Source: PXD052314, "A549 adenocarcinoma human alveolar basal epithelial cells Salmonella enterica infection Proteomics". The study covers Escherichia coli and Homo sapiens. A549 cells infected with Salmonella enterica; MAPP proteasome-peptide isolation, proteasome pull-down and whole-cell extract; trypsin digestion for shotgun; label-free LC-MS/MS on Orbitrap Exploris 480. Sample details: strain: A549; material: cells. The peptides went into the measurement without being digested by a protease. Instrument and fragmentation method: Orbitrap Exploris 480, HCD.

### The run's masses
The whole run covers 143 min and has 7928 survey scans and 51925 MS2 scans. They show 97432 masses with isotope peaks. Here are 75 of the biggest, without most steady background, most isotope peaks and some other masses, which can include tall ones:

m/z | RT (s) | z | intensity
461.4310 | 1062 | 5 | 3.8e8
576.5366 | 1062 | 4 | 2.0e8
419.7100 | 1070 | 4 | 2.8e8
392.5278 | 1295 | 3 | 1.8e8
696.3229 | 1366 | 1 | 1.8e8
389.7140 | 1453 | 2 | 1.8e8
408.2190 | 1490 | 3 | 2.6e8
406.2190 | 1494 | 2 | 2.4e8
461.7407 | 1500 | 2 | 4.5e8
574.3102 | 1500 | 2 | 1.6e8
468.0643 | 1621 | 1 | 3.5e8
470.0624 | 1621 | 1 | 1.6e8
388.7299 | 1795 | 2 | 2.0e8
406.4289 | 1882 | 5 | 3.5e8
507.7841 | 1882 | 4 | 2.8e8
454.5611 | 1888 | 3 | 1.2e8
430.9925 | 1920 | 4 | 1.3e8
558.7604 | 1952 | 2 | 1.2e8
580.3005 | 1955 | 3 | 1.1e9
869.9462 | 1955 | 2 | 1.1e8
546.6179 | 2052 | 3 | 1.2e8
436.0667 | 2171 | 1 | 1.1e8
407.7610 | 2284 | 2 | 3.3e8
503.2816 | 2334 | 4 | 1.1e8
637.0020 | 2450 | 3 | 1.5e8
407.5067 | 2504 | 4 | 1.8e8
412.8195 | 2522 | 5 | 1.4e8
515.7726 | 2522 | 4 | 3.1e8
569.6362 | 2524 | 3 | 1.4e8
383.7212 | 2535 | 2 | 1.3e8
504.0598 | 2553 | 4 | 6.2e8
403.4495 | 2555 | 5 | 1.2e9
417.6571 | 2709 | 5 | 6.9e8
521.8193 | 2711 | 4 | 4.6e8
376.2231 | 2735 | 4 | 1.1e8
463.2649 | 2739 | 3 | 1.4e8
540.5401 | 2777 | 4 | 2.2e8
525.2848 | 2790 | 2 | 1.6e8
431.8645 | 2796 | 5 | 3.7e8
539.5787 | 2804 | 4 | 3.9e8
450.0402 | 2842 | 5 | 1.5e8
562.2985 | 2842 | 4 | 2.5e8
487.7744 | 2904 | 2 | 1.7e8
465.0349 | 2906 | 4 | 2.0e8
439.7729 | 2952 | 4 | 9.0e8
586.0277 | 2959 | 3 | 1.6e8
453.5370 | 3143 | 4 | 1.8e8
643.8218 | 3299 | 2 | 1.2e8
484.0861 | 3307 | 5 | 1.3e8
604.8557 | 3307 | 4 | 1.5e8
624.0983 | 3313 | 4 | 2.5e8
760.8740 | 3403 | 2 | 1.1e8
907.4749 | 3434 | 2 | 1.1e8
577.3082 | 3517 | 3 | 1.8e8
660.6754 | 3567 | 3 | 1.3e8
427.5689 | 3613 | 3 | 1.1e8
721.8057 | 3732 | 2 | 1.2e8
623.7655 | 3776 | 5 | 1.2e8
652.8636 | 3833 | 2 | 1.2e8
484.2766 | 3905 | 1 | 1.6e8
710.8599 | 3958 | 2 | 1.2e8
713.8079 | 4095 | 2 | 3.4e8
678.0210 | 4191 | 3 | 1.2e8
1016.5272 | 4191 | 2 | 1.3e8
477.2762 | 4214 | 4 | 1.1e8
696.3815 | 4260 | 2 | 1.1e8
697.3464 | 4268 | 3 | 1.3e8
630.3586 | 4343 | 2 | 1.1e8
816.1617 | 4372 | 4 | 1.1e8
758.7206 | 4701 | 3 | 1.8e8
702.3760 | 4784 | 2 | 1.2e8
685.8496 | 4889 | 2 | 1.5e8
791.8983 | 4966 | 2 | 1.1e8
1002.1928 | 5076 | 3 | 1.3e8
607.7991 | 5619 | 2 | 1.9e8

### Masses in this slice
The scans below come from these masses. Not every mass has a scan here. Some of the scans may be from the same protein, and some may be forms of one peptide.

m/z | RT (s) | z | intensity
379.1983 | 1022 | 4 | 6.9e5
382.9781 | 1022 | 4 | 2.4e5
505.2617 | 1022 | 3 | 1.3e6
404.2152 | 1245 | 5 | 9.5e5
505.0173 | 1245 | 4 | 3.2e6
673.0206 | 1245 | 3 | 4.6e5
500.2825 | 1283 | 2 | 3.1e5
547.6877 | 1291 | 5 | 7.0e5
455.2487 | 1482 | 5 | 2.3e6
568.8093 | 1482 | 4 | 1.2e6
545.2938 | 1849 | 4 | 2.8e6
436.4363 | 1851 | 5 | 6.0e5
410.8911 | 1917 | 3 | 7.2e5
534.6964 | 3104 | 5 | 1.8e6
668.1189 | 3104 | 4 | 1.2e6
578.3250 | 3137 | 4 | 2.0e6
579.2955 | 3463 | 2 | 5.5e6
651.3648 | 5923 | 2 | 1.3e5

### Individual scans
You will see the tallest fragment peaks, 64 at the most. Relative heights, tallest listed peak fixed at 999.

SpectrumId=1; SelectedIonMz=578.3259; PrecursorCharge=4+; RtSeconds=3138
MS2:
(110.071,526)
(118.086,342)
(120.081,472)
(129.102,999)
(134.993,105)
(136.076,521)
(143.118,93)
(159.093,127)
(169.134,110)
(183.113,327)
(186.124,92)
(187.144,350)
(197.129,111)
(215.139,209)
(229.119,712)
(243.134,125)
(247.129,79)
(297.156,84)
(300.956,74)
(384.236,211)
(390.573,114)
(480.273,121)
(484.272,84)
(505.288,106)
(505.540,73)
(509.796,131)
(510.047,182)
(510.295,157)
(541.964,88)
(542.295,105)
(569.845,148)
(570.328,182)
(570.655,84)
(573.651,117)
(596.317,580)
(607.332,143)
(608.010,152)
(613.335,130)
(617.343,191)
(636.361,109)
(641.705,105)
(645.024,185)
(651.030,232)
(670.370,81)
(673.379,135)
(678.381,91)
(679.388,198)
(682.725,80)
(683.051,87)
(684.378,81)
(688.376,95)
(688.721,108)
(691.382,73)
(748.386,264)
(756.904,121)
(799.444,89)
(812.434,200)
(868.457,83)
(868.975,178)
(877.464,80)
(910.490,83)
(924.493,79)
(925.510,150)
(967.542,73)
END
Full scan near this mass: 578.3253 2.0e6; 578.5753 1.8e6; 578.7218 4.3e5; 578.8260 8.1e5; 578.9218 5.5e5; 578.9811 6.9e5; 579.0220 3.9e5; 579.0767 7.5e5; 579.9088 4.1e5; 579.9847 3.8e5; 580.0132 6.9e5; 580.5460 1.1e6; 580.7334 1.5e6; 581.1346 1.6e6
Shortlist:
1. RLNPDGKSIRNEDKILTIEV 0.99
Source protein: DnaJ homolog subfamily B member 1 (DNAJB1, P25685)
Peak identities: y1 (118.09), y2 (247.13), b3 (384.24), b5 (596.32), b13²⁺ (748.39), b14²⁺ (812.43), b15²⁺ (868.98), b16²⁺ (925.51), b16³⁺ (617.34), b17³⁺ (651.03), b18³⁺ (688.72), y2-H2O (229.12)

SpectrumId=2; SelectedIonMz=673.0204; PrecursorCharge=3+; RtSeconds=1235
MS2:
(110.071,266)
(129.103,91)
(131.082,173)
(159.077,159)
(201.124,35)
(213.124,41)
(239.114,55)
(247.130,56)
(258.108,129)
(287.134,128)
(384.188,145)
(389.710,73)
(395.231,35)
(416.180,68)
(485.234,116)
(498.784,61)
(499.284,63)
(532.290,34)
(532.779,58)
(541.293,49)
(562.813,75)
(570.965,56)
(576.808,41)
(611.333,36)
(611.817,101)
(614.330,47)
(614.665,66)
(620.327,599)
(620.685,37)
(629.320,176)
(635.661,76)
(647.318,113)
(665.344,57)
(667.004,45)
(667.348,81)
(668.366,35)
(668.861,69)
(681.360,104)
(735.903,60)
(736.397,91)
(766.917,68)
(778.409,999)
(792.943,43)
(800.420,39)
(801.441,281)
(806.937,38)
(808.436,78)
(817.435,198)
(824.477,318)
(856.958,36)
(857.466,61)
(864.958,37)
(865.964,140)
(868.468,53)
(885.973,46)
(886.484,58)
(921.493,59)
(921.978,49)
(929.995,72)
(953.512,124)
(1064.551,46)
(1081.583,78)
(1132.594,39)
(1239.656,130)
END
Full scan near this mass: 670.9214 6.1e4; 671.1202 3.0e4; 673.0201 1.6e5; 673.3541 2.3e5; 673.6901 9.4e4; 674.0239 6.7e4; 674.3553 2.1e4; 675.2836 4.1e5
Shortlist:
1. SAQEPARKKQDPPVTHDL 0.99
Source protein: DnaJ homolog subfamily B member 1 (DNAJB1, P25685)
Peak identities: y2 (247.13), y3 (384.19), y4 (485.23), y6 (681.36), y7 (778.41), y7²⁺ (389.71), y14²⁺ (801.44), y15²⁺ (865.96), y16²⁺ (930.00), b2 (159.08), b3 (287.13), b4 (416.18), b8 (868.47), b9²⁺ (498.78), b10²⁺ (562.81), b11 (1239.66), b11²⁺ (620.33), b12²⁺ (668.86), b14²⁺ (766.92), b15²⁺ (817.44), b16²⁺ (885.97), y14-NH3²⁺ (792.94), y15-H2O²⁺ (856.96), y15-NH3²⁺ (857.47), y16-NH3²⁺ (921.49), b11-NH3²⁺ (611.82), b15-H2O²⁺ (808.44), a2 (131.08), p-NH3³⁺ (667.35), internal VT (201.12), internal TH (239.11), internal QE (258.11), internal PPVT (395.23), internal PPVTH (532.29), internal PPVTHD (647.32), imm(H) (110.07), b9²⁺ isotope (499.28)

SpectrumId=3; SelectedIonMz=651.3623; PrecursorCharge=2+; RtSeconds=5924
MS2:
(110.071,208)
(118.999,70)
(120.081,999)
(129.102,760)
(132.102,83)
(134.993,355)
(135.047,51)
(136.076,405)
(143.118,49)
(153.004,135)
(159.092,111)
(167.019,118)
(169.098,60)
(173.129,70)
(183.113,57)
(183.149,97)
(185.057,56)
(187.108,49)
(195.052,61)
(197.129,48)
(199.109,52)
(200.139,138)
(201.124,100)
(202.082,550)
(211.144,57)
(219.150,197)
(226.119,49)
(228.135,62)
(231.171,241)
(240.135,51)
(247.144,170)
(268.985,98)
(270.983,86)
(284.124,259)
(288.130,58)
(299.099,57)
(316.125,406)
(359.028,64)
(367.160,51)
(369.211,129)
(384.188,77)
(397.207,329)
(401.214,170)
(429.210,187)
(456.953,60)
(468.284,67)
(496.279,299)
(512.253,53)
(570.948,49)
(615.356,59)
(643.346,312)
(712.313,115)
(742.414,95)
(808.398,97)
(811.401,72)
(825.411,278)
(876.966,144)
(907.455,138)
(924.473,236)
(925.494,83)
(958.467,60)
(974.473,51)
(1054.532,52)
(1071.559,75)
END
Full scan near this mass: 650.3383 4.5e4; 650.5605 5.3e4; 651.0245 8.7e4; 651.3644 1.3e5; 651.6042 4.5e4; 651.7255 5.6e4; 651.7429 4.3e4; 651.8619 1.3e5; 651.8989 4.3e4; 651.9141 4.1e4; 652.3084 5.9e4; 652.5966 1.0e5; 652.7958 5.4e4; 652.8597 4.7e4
Shortlist:
1. SNNIPADIVFVL 0.90
Source protein: DnaJ homolog subfamily B member 1 (DNAJB1, P25685)
Peak identities: y1 (132.10), y2 (231.17), b2 (202.08), b3 (316.13), b4 (429.21), b8 (825.41), b9 (924.47), b2-NH3 (185.06), b3-NH3 (299.10), b9-NH3 (907.46), a3 (288.13), a4 (401.21), internal PAD (284.12), internal IPAD (397.21), internal PADIV (496.28), internal PADIVF (643.35), imm(F) (120.08)

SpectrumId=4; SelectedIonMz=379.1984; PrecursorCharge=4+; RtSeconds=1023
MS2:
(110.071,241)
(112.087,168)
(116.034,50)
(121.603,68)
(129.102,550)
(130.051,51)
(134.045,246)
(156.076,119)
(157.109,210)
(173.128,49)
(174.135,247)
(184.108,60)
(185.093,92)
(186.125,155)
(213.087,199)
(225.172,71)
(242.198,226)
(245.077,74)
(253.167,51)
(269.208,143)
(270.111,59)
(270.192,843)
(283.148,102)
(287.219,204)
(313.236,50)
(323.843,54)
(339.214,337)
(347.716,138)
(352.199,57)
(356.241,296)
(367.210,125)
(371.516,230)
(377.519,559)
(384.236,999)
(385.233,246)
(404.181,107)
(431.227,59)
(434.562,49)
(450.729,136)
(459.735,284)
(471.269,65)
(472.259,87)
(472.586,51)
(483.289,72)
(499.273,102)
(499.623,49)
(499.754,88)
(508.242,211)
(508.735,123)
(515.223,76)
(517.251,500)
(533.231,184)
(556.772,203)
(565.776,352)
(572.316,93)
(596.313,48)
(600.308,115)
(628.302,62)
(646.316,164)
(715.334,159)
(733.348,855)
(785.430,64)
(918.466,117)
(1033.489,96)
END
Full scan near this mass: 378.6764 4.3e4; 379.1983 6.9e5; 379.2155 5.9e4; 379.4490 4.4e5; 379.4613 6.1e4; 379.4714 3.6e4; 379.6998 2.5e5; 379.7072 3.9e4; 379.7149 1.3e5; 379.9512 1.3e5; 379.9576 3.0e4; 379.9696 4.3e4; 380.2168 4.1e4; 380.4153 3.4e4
Shortlist:
1. RLNPDGKSIRNED 0.99
Source protein: DnaJ homolog subfamily B member 1 (DNAJB1, P25685)
Peak identities: y1 (134.05), y4 (533.23), y5 (646.32), y6 (733.35), y7²⁺ (431.23), y8 (918.47), y8²⁺ (459.74), y9 (1033.49), y9²⁺ (517.25), y10²⁺ (565.78), y10³⁺ (377.52), b2 (270.19), b3 (384.24), b5 (596.31), y1-H2O (116.03), y2-H2O (245.08), y4-H2O (515.22), y5-H2O (628.30), y6-H2O (715.33), y8-H2O²⁺ (450.73), y9-H2O²⁺ (508.24), y9-NH3²⁺ (508.74), y10-H2O²⁺ (556.77), b2-NH3 (253.17), b3-NH3 (367.21), b3-NH3²⁺ (184.11), a2 (242.20), a3 (356.24), internal PD-CO (185.09), internal GK (186.13), internal PD (213.09), internal PDG (270.11), internal SIRN (471.27), imm(R-NH3) (112.09)

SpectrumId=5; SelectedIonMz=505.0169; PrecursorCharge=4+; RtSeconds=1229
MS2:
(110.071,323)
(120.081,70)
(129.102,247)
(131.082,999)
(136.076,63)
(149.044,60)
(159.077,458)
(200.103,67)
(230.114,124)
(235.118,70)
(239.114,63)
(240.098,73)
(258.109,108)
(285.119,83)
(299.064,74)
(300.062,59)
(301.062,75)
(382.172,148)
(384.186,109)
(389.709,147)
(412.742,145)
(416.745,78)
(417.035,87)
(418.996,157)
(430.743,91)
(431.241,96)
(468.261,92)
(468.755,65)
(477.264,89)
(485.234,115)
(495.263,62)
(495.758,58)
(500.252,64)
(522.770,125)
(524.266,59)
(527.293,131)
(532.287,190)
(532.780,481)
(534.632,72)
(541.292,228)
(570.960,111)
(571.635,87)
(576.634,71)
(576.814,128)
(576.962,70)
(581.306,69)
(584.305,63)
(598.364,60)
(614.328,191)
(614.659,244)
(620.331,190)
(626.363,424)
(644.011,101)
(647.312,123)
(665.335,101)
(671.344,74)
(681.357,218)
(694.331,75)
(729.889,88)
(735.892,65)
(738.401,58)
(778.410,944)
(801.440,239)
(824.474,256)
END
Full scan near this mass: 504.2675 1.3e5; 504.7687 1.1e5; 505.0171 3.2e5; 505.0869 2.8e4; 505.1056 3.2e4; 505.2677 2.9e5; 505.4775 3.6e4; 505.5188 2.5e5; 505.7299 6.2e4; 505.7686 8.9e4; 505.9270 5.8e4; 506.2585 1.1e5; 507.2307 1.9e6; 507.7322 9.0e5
The same neutral mass as scan 2, at another charge and at about the same time. Recurring here: that scan's b2, b11²⁺, y3, y4, y6, y7, y7²⁺ and y14²⁺.
Shortlist:
1. SAQEPARKKQDPPVTHDL 0.90
Source protein: DnaJ homolog subfamily B member 1 (DNAJB1, P25685)
Peak identities: y3 (384.19), y4 (485.23), y5 (584.31), y6 (681.36), y7 (778.41), y7²⁺ (389.71), y14²⁺ (801.44), y14³⁺ (534.63), y17³⁺ (644.01), b2 (159.08), b11²⁺ (620.33), a2 (131.08), internal PPVTH (532.29), internal PPVTHD (647.31), imm(H) (110.07)

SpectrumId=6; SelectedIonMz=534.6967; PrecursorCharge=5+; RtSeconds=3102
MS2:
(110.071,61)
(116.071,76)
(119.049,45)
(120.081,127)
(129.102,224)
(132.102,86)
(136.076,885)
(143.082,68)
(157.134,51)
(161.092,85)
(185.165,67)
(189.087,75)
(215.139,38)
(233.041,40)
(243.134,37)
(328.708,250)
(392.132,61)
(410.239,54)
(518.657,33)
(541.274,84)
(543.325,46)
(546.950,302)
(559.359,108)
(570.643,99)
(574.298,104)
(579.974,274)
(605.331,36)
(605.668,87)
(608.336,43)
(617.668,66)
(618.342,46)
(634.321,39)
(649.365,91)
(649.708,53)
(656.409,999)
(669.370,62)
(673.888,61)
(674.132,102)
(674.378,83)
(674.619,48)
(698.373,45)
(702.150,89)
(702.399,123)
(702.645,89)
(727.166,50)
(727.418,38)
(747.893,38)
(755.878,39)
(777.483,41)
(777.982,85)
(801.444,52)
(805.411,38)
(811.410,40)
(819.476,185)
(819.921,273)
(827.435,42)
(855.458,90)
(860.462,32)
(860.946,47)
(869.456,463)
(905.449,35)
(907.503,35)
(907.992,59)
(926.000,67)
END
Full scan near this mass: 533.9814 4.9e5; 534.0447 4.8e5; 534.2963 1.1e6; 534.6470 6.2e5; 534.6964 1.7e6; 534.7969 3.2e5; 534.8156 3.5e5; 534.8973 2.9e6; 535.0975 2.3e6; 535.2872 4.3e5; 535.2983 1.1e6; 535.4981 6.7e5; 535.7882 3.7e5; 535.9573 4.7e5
Shortlist:
1. KDKPHNIFKRDGSDVIYPARISL 0.90
Source protein: DnaJ homolog subfamily B member 1 (DNAJB1, P25685)
Peak identities: y1 (132.10), y5 (559.36), y6 (656.41), y6²⁺ (328.71), y7 (819.48), y7²⁺ (410.24), b14²⁺ (819.92), b14³⁺ (546.95), b15²⁺ (869.46), b15³⁺ (579.97), b16²⁺ (926.00), b16³⁺ (617.67), y11-H2O²⁺ (608.34), b14-NH3²⁺ (811.41), b15-NH3²⁺ (860.95), imm(H) (110.07), imm(F) (120.08), imm(Y) (136.08)

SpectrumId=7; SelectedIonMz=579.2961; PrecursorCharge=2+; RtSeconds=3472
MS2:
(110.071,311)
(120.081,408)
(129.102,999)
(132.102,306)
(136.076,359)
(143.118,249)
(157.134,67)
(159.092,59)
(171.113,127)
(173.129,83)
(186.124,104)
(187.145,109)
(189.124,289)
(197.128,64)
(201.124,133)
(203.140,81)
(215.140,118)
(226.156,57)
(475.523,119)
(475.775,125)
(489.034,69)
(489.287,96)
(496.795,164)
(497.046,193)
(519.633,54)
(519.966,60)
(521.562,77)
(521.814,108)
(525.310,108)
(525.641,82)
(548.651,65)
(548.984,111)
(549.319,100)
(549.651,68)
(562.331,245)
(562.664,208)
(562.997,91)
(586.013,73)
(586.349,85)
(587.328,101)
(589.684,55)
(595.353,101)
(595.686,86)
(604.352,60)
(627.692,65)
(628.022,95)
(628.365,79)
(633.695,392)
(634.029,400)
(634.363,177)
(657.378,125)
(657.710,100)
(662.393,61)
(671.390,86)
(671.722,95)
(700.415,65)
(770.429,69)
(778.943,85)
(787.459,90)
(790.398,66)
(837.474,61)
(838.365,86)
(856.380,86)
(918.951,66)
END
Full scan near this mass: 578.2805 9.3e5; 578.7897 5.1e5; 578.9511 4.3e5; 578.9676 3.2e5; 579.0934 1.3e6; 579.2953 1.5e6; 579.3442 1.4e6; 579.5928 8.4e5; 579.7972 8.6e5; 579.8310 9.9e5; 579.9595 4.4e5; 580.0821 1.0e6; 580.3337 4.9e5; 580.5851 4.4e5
Shortlist:
1. GKDYYQTLGL 0.90
Source protein: DnaJ homolog subfamily B member 1 (DNAJB1, P25685)
Peak identities: y1 (132.10), y2 (189.12), b2 (186.12), b7 (856.38), y2-H2O (171.11), b7-H2O (838.37), imm(Y) (136.08)

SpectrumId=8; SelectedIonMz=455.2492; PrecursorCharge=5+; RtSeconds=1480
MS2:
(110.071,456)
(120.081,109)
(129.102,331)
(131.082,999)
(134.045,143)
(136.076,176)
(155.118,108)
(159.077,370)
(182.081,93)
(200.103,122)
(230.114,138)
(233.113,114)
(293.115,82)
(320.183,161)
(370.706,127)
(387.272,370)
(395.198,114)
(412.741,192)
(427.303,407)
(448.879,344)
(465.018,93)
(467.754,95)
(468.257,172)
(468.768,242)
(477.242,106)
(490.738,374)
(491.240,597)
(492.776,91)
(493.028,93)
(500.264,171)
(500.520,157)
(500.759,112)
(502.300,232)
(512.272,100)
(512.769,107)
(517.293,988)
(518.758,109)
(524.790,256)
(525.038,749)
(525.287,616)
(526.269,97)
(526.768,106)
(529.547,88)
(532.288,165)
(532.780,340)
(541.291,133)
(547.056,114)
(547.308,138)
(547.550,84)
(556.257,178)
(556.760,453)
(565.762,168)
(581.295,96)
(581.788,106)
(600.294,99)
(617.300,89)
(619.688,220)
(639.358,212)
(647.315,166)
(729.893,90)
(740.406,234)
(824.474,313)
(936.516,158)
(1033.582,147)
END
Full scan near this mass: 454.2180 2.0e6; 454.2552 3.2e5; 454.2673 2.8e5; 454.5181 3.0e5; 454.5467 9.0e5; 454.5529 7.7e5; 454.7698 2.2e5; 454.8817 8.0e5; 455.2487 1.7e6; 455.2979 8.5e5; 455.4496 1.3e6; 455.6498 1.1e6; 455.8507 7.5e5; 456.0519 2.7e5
Relative to scan 2, the neutral mass is about 255.17 Da heavier. Shared peaks include scan 2's b2. Moved by the same mass, divided by the ion's charge: scan 2's y2 to 502.30 (y4 here), y3 to 639.36 (y5 here), y4 to 740.41 (y6 here), y7 to 1033.58 (y9 here), y7²⁺ to 517.29 (y9²⁺ here).
Shortlist:
1. SAQEPARKKQDPPVTHDLRV 0.90
Source protein: DnaJ homolog subfamily B member 1 (DNAJB1, P25685)
Peak identities: y3 (387.27), y4 (502.30), y5 (639.36), y5²⁺ (320.18), y6 (740.41), y6²⁺ (370.71), y8²⁺ (468.77), y9 (1033.58), y9²⁺ (517.29), y16³⁺ (619.69), b2 (159.08), a2 (131.08), internal PPVTH (532.29), internal PPVTHD (647.32), imm(H) (110.07)

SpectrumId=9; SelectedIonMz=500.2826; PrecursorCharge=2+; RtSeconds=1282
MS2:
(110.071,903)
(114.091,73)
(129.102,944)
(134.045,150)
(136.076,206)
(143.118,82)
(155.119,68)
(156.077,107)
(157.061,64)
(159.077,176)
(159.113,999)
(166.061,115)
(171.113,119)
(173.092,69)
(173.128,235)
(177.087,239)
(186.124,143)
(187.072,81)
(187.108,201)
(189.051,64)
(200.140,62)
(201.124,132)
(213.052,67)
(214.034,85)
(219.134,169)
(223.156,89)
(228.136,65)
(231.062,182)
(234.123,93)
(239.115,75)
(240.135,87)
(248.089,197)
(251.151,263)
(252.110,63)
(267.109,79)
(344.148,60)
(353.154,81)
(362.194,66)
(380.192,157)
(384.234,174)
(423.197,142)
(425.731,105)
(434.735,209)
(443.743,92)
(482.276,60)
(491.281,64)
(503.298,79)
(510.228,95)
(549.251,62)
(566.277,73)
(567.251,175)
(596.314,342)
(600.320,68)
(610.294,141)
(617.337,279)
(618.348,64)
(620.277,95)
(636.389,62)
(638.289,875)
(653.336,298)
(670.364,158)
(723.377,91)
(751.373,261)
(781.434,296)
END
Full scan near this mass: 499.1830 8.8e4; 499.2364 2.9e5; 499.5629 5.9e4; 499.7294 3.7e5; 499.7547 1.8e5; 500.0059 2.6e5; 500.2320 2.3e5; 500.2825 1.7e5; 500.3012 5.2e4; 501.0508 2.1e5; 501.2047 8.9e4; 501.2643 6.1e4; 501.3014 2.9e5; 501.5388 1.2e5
Against scan 4, this peptide measures about 514.21 Da lighter. Recurring here: scan 4's b3 and b5. Shifted by that mass: that scan's y6 to 219.13 (y2 here).
Shortlist:
1. RLNPDGKSI 0.85
Source protein: DnaJ homolog subfamily B member 1 (DNAJB1, P25685)
Peak identities: y2 (219.13), b3 (384.23), b5 (596.31), b6 (653.34), b7 (781.43), b8²⁺ (434.74), y1-H2O (114.09), y2-H2O (201.12), b8-H2O²⁺ (425.73), p-H2O²⁺ (491.28)
Probable co-eluting peptide: DAVHSGALND, 2+, precursor 499.73. Ions: y1 (134.05), b2 (187.07), y2 (248.09), b4 (423.20), b5 (510.23), b6 (567.25), b7 (638.29), b8 (751.37)

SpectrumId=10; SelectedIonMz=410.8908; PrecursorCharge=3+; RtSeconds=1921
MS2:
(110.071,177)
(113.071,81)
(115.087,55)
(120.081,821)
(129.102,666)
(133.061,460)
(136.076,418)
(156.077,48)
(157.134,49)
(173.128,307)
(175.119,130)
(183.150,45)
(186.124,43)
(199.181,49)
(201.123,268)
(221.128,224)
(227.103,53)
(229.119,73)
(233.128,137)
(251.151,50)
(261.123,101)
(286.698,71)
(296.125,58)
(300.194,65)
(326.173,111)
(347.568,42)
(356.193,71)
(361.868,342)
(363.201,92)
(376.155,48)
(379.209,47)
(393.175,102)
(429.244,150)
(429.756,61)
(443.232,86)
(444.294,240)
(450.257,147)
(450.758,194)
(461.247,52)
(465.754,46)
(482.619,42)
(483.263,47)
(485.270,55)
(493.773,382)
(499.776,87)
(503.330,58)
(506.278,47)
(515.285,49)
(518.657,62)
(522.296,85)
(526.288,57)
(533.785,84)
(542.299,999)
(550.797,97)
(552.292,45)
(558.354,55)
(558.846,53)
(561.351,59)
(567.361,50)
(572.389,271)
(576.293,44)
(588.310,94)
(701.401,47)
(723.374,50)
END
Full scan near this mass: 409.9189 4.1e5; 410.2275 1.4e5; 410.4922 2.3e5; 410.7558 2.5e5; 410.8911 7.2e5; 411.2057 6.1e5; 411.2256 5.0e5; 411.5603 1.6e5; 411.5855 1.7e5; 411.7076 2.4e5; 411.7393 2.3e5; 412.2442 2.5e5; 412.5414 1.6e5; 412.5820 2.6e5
Shortlist:
1. FPERIPQTSR 0.99
Source protein: DnaJ homolog subfamily B member 1 (DNAJB1, P25685)
Peak identities: y1 (175.12), y3 (363.20), y5 (588.31), y6 (701.40), y7²⁺ (429.24), y8²⁺ (493.77), y9²⁺ (542.30), y9³⁺ (361.87), b8²⁺ (485.27), y9-NH3²⁺ (533.79), b6-NH3 (723.37), imm(F) (120.08)

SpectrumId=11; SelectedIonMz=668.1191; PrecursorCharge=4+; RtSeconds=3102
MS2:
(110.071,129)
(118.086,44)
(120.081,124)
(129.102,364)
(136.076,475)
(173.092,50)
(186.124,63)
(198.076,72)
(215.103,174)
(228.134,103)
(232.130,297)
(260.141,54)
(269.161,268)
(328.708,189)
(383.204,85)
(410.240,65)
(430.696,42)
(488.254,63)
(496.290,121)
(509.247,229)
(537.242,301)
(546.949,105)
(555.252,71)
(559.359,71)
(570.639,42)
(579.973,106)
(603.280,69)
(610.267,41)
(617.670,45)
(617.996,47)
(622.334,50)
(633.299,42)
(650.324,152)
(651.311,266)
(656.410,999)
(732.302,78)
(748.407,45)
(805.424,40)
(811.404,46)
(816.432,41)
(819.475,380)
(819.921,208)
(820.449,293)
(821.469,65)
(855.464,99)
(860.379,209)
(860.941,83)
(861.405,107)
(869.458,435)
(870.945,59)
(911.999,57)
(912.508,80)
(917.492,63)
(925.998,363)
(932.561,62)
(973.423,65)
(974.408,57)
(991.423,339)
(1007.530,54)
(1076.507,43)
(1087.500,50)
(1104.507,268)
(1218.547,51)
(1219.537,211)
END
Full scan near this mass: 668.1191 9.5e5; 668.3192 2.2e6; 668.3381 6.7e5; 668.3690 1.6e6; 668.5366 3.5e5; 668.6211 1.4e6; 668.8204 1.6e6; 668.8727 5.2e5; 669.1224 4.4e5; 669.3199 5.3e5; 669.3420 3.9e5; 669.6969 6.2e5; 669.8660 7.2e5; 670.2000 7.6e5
Same neutral mass as scan 6, in a different charge state and at about the same time. The peaks in common include scan 6's b15³⁺, b16²⁺, b16³⁺, y5, y6, y6²⁺, y7 and y7²⁺.
Shortlist:
1. KDKPHNIFKRDGSDVIYPARISL 0.60
Source protein: DnaJ homolog subfamily B member 1 (DNAJB1, P25685), if the peptide is right
Peak identities: y5 (559.36), y6 (656.41), y6²⁺ (328.71), y7 (819.48), y7²⁺ (410.24), y8 (932.56), b14²⁺ (819.92), b14³⁺ (546.95), b15²⁺ (869.46), b15³⁺ (579.97), b16²⁺ (926.00), b16³⁺ (617.67), b17²⁺ (1007.53), b7-NH3 (816.43), b14-NH3²⁺ (811.40), b15-NH3²⁺ (860.94), b16-NH3²⁺ (917.49), internal DV (215.10), internal NI (228.13), imm(H) (110.07), imm(F) (120.08), imm(Y) (136.08)
Probable co-eluting peptide: MKEVDEQMLNV, 2+, precursor 668.32. Ions: y1 (118.09), y2 (232.13), b2 (260.14), b4 (488.25), b5 (603.28), b7 (860.38), b8 (991.42), b9 (1104.51), b10 (1218.55)

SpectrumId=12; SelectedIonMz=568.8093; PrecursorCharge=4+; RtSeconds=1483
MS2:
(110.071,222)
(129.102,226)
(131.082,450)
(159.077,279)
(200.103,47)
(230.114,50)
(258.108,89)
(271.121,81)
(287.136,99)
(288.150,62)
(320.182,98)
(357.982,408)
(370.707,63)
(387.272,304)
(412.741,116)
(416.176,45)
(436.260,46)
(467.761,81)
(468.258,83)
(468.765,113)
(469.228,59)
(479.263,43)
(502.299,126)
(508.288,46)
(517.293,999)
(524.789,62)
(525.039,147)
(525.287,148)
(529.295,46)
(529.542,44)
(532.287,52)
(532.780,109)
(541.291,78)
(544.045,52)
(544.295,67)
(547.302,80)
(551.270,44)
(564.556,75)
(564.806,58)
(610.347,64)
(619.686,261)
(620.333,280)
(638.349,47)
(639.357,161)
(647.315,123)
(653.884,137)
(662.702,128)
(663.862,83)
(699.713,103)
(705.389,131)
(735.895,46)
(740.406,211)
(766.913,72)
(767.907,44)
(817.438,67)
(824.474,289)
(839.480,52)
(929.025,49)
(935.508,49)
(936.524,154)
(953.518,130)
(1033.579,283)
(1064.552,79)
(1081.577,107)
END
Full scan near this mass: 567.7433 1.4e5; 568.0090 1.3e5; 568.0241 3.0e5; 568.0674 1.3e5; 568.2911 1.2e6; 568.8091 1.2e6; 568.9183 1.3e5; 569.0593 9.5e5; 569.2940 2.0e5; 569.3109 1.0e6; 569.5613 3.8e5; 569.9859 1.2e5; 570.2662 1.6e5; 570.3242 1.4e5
Same neutral mass as scan 8, at another charge and at about the same time. Recurring here: that scan's y5, y5²⁺, y6, y6²⁺, y8²⁺, y9, y9²⁺ and y16³⁺.
Shortlist:
1. SAQEPARKKQDPPVTHDLRV 0.99
Source protein: DnaJ homolog subfamily B member 1 (DNAJB1, P25685)
Peak identities: y3 (387.27), y4 (502.30), y5 (639.36), y5²⁺ (320.18), y6 (740.41), y6²⁺ (370.71), y7 (839.48), y8 (936.52), y8²⁺ (468.77), y9 (1033.58), y9²⁺ (517.29), y16²⁺ (929.03), y16³⁺ (619.69), y17³⁺ (662.70), y18³⁺ (705.39), y18⁴⁺ (529.30), b2 (159.08), b3 (287.14), b4 (416.18), b14²⁺ (766.91), b15²⁺ (817.44), y9-H2O²⁺ (508.29), a2 (131.08), p-NH3⁴⁺ (564.56), internal AQ (200.10), internal QE-CO (230.11), internal QE (258.11), internal PPVTH (532.29), internal PPVTHD (647.32), imm(H) (110.07), y18⁴⁺ isotope (529.54), p-NH3⁴⁺ isotope (564.81)

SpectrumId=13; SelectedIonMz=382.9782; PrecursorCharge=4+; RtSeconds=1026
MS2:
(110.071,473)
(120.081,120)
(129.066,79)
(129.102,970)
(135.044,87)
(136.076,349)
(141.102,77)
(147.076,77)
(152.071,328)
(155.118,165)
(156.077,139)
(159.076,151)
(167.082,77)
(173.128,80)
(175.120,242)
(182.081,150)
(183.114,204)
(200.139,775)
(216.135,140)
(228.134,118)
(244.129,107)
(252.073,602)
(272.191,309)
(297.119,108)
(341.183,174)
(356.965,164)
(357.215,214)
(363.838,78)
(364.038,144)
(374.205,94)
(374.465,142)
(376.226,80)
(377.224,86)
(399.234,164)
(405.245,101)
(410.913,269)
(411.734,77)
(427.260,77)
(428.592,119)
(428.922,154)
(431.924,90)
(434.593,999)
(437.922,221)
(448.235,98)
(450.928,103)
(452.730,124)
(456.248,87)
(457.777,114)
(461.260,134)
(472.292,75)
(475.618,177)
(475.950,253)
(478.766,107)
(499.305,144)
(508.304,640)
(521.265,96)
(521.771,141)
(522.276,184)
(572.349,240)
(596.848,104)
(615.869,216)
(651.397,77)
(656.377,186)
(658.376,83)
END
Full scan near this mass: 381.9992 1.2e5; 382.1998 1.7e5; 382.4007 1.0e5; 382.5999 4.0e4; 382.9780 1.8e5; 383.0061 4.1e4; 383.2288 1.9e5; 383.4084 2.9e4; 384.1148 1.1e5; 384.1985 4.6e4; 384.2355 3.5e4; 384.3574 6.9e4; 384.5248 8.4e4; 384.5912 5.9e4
Shortlist:
1. NIASKTQKDVIRR 0.99
Source protein: Zinc finger CCCH-type antiviral protein 1 (ZC3HAV1, Q7Z2W4)
Peak identities: y1 (175.12), y4²⁺ (272.19), y7²⁺ (457.78), y8²⁺ (508.30), y9²⁺ (572.35), y10²⁺ (615.87), y10³⁺ (410.91), y11²⁺ (651.40), y11³⁺ (434.59), y12³⁺ (472.29), b2 (228.13), y8-H2O²⁺ (499.31), a2 (200.14)

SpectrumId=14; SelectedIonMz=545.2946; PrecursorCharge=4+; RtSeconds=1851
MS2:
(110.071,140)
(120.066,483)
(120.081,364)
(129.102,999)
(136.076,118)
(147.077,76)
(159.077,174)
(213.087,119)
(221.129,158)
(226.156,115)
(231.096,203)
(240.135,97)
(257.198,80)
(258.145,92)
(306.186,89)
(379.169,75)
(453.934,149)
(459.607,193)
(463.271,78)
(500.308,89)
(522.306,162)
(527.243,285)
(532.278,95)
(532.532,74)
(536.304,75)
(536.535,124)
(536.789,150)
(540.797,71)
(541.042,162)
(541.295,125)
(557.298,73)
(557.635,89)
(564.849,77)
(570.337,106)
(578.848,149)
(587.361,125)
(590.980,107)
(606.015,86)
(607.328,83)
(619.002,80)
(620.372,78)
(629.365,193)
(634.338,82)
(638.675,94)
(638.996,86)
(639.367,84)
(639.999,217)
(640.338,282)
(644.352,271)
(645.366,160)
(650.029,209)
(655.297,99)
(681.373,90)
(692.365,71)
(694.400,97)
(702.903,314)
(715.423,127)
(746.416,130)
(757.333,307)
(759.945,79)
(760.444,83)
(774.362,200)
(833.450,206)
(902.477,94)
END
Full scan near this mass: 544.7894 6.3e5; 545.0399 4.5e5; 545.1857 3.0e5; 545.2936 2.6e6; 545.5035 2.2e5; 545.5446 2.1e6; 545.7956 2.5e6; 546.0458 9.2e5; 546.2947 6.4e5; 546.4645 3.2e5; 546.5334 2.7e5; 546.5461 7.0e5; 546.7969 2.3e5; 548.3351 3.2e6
Shortlist:
1. KKGWKEGTKITFPKEGDQT 0.99
Source protein: DnaJ homolog subfamily B member 1 (DNAJB1, P25685)
Peak identities: y1 (120.07), y7 (774.36), b2 (257.20), b2²⁺ (129.10), b9²⁺ (522.31), b10²⁺ (578.85), b11²⁺ (629.37), b12²⁺ (702.90), b16³⁺ (606.02), b17³⁺ (644.35), y2-NH3 (231.10), y7-NH3 (757.33), y7-NH3²⁺ (379.17), b5-NH3²⁺ (306.19), b10-NH3²⁺ (570.34), b11-H2O²⁺ (620.37), b12-NH3²⁺ (694.40), p-H2O⁴⁺ (540.80), p-NH3⁴⁺ (541.04), internal GT (159.08), internal PK (226.16), internal KE-H2O (240.14), internal KE (258.15), internal PKEGD (527.24), imm(F) (120.08), p-NH3⁴⁺ isotope (541.30)

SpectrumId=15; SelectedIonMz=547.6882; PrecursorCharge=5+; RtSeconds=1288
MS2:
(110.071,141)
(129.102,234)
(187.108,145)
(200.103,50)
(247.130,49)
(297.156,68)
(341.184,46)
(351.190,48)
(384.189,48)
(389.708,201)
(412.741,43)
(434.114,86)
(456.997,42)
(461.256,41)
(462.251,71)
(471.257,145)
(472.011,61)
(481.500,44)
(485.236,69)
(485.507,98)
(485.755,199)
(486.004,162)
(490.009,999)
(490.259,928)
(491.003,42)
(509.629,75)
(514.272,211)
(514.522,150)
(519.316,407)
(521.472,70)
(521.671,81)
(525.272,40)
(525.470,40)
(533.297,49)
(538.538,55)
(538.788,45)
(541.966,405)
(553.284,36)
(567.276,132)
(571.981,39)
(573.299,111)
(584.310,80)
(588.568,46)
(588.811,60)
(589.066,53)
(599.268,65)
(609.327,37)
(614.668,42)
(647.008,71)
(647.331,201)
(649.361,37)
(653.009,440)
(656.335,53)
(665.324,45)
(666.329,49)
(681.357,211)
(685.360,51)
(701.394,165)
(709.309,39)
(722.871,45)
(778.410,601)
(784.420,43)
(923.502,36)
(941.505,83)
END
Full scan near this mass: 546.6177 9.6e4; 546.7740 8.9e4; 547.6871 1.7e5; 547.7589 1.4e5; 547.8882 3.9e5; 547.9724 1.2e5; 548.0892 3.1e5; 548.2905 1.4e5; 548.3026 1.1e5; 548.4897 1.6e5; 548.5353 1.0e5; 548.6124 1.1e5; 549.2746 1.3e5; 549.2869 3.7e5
Relative to scan 2, this peptide measures about 717.37 Da heavier. Shared peaks include scan 2's y2, y3, y4, y6, y7 and y7²⁺.
Shortlist:
1. NFGRSRSAQEPARKKQDPPVTHDL 0.90
Source protein: DnaJ homolog subfamily B member 1 (DNAJB1, P25685)
Peak identities: y2 (247.13), y3 (384.19), y4 (485.24), y5 (584.31), y6 (681.36), y6²⁺ (341.18), y7 (778.41), y7²⁺ (389.71), b10²⁺ (567.28), b15³⁺ (571.98), b16³⁺ (614.67), b17³⁺ (653.01), b18³⁺ (685.36), b21³⁺ (784.42), imm(H) (110.07)

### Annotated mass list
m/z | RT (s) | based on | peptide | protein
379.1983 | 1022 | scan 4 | RLNPDGKSIRNED | DNAJB1
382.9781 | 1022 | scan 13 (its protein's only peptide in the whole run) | NIASKTQKDVIRR | ZC3HAV1 (rests on one peptide)
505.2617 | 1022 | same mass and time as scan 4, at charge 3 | RLNPDGKSIRNED | DNAJB1
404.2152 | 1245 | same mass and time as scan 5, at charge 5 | SAQEPARKKQDPPVTHDL | DNAJB1
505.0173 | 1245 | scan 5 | SAQEPARKKQDPPVTHDL | DNAJB1
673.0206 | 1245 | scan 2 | SAQEPARKKQDPPVTHDL | DNAJB1
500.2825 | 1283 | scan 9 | RLNPDGKSI | DNAJB1
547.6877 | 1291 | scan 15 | NFGRSRSAQEPARKKQDPPVTHDL | DNAJB1
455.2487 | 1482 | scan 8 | SAQEPARKKQDPPVTHDLRV | DNAJB1
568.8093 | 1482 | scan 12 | SAQEPARKKQDPPVTHDLRV | DNAJB1
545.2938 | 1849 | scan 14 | KKGWKEGTKITFPKEGDQT | DNAJB1
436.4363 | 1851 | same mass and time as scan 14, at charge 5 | KKGWKEGTKITFPKEGDQT | DNAJB1
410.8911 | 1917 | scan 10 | FPERIPQTSR | DNAJB1
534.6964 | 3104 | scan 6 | KDKPHNIFKRDGSDVIYPARISL | DNAJB1
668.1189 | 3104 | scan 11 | KDKPHNIFKRDGSDVIYPARISL (uncertain) | DNAJB1, if the peptide is right
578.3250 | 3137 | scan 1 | RLNPDGKSIRNEDKILTIEV | DNAJB1
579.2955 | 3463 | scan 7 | GKDYYQTLGL | DNAJB1
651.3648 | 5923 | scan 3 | SNNIPADIVFVL | DNAJB1

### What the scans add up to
- Scans 1, 2, 3, 4, 5, 6, 7, 8, 9, 10, 12, 14 and 15: 11 peptides of DnaJ homolog subfamily B member 1 (DNAJB1, P25685). These scans cover residues 2-11, 145-170, 189-262 and 322-331 of its 340 residues. Scan 11 may belong here too.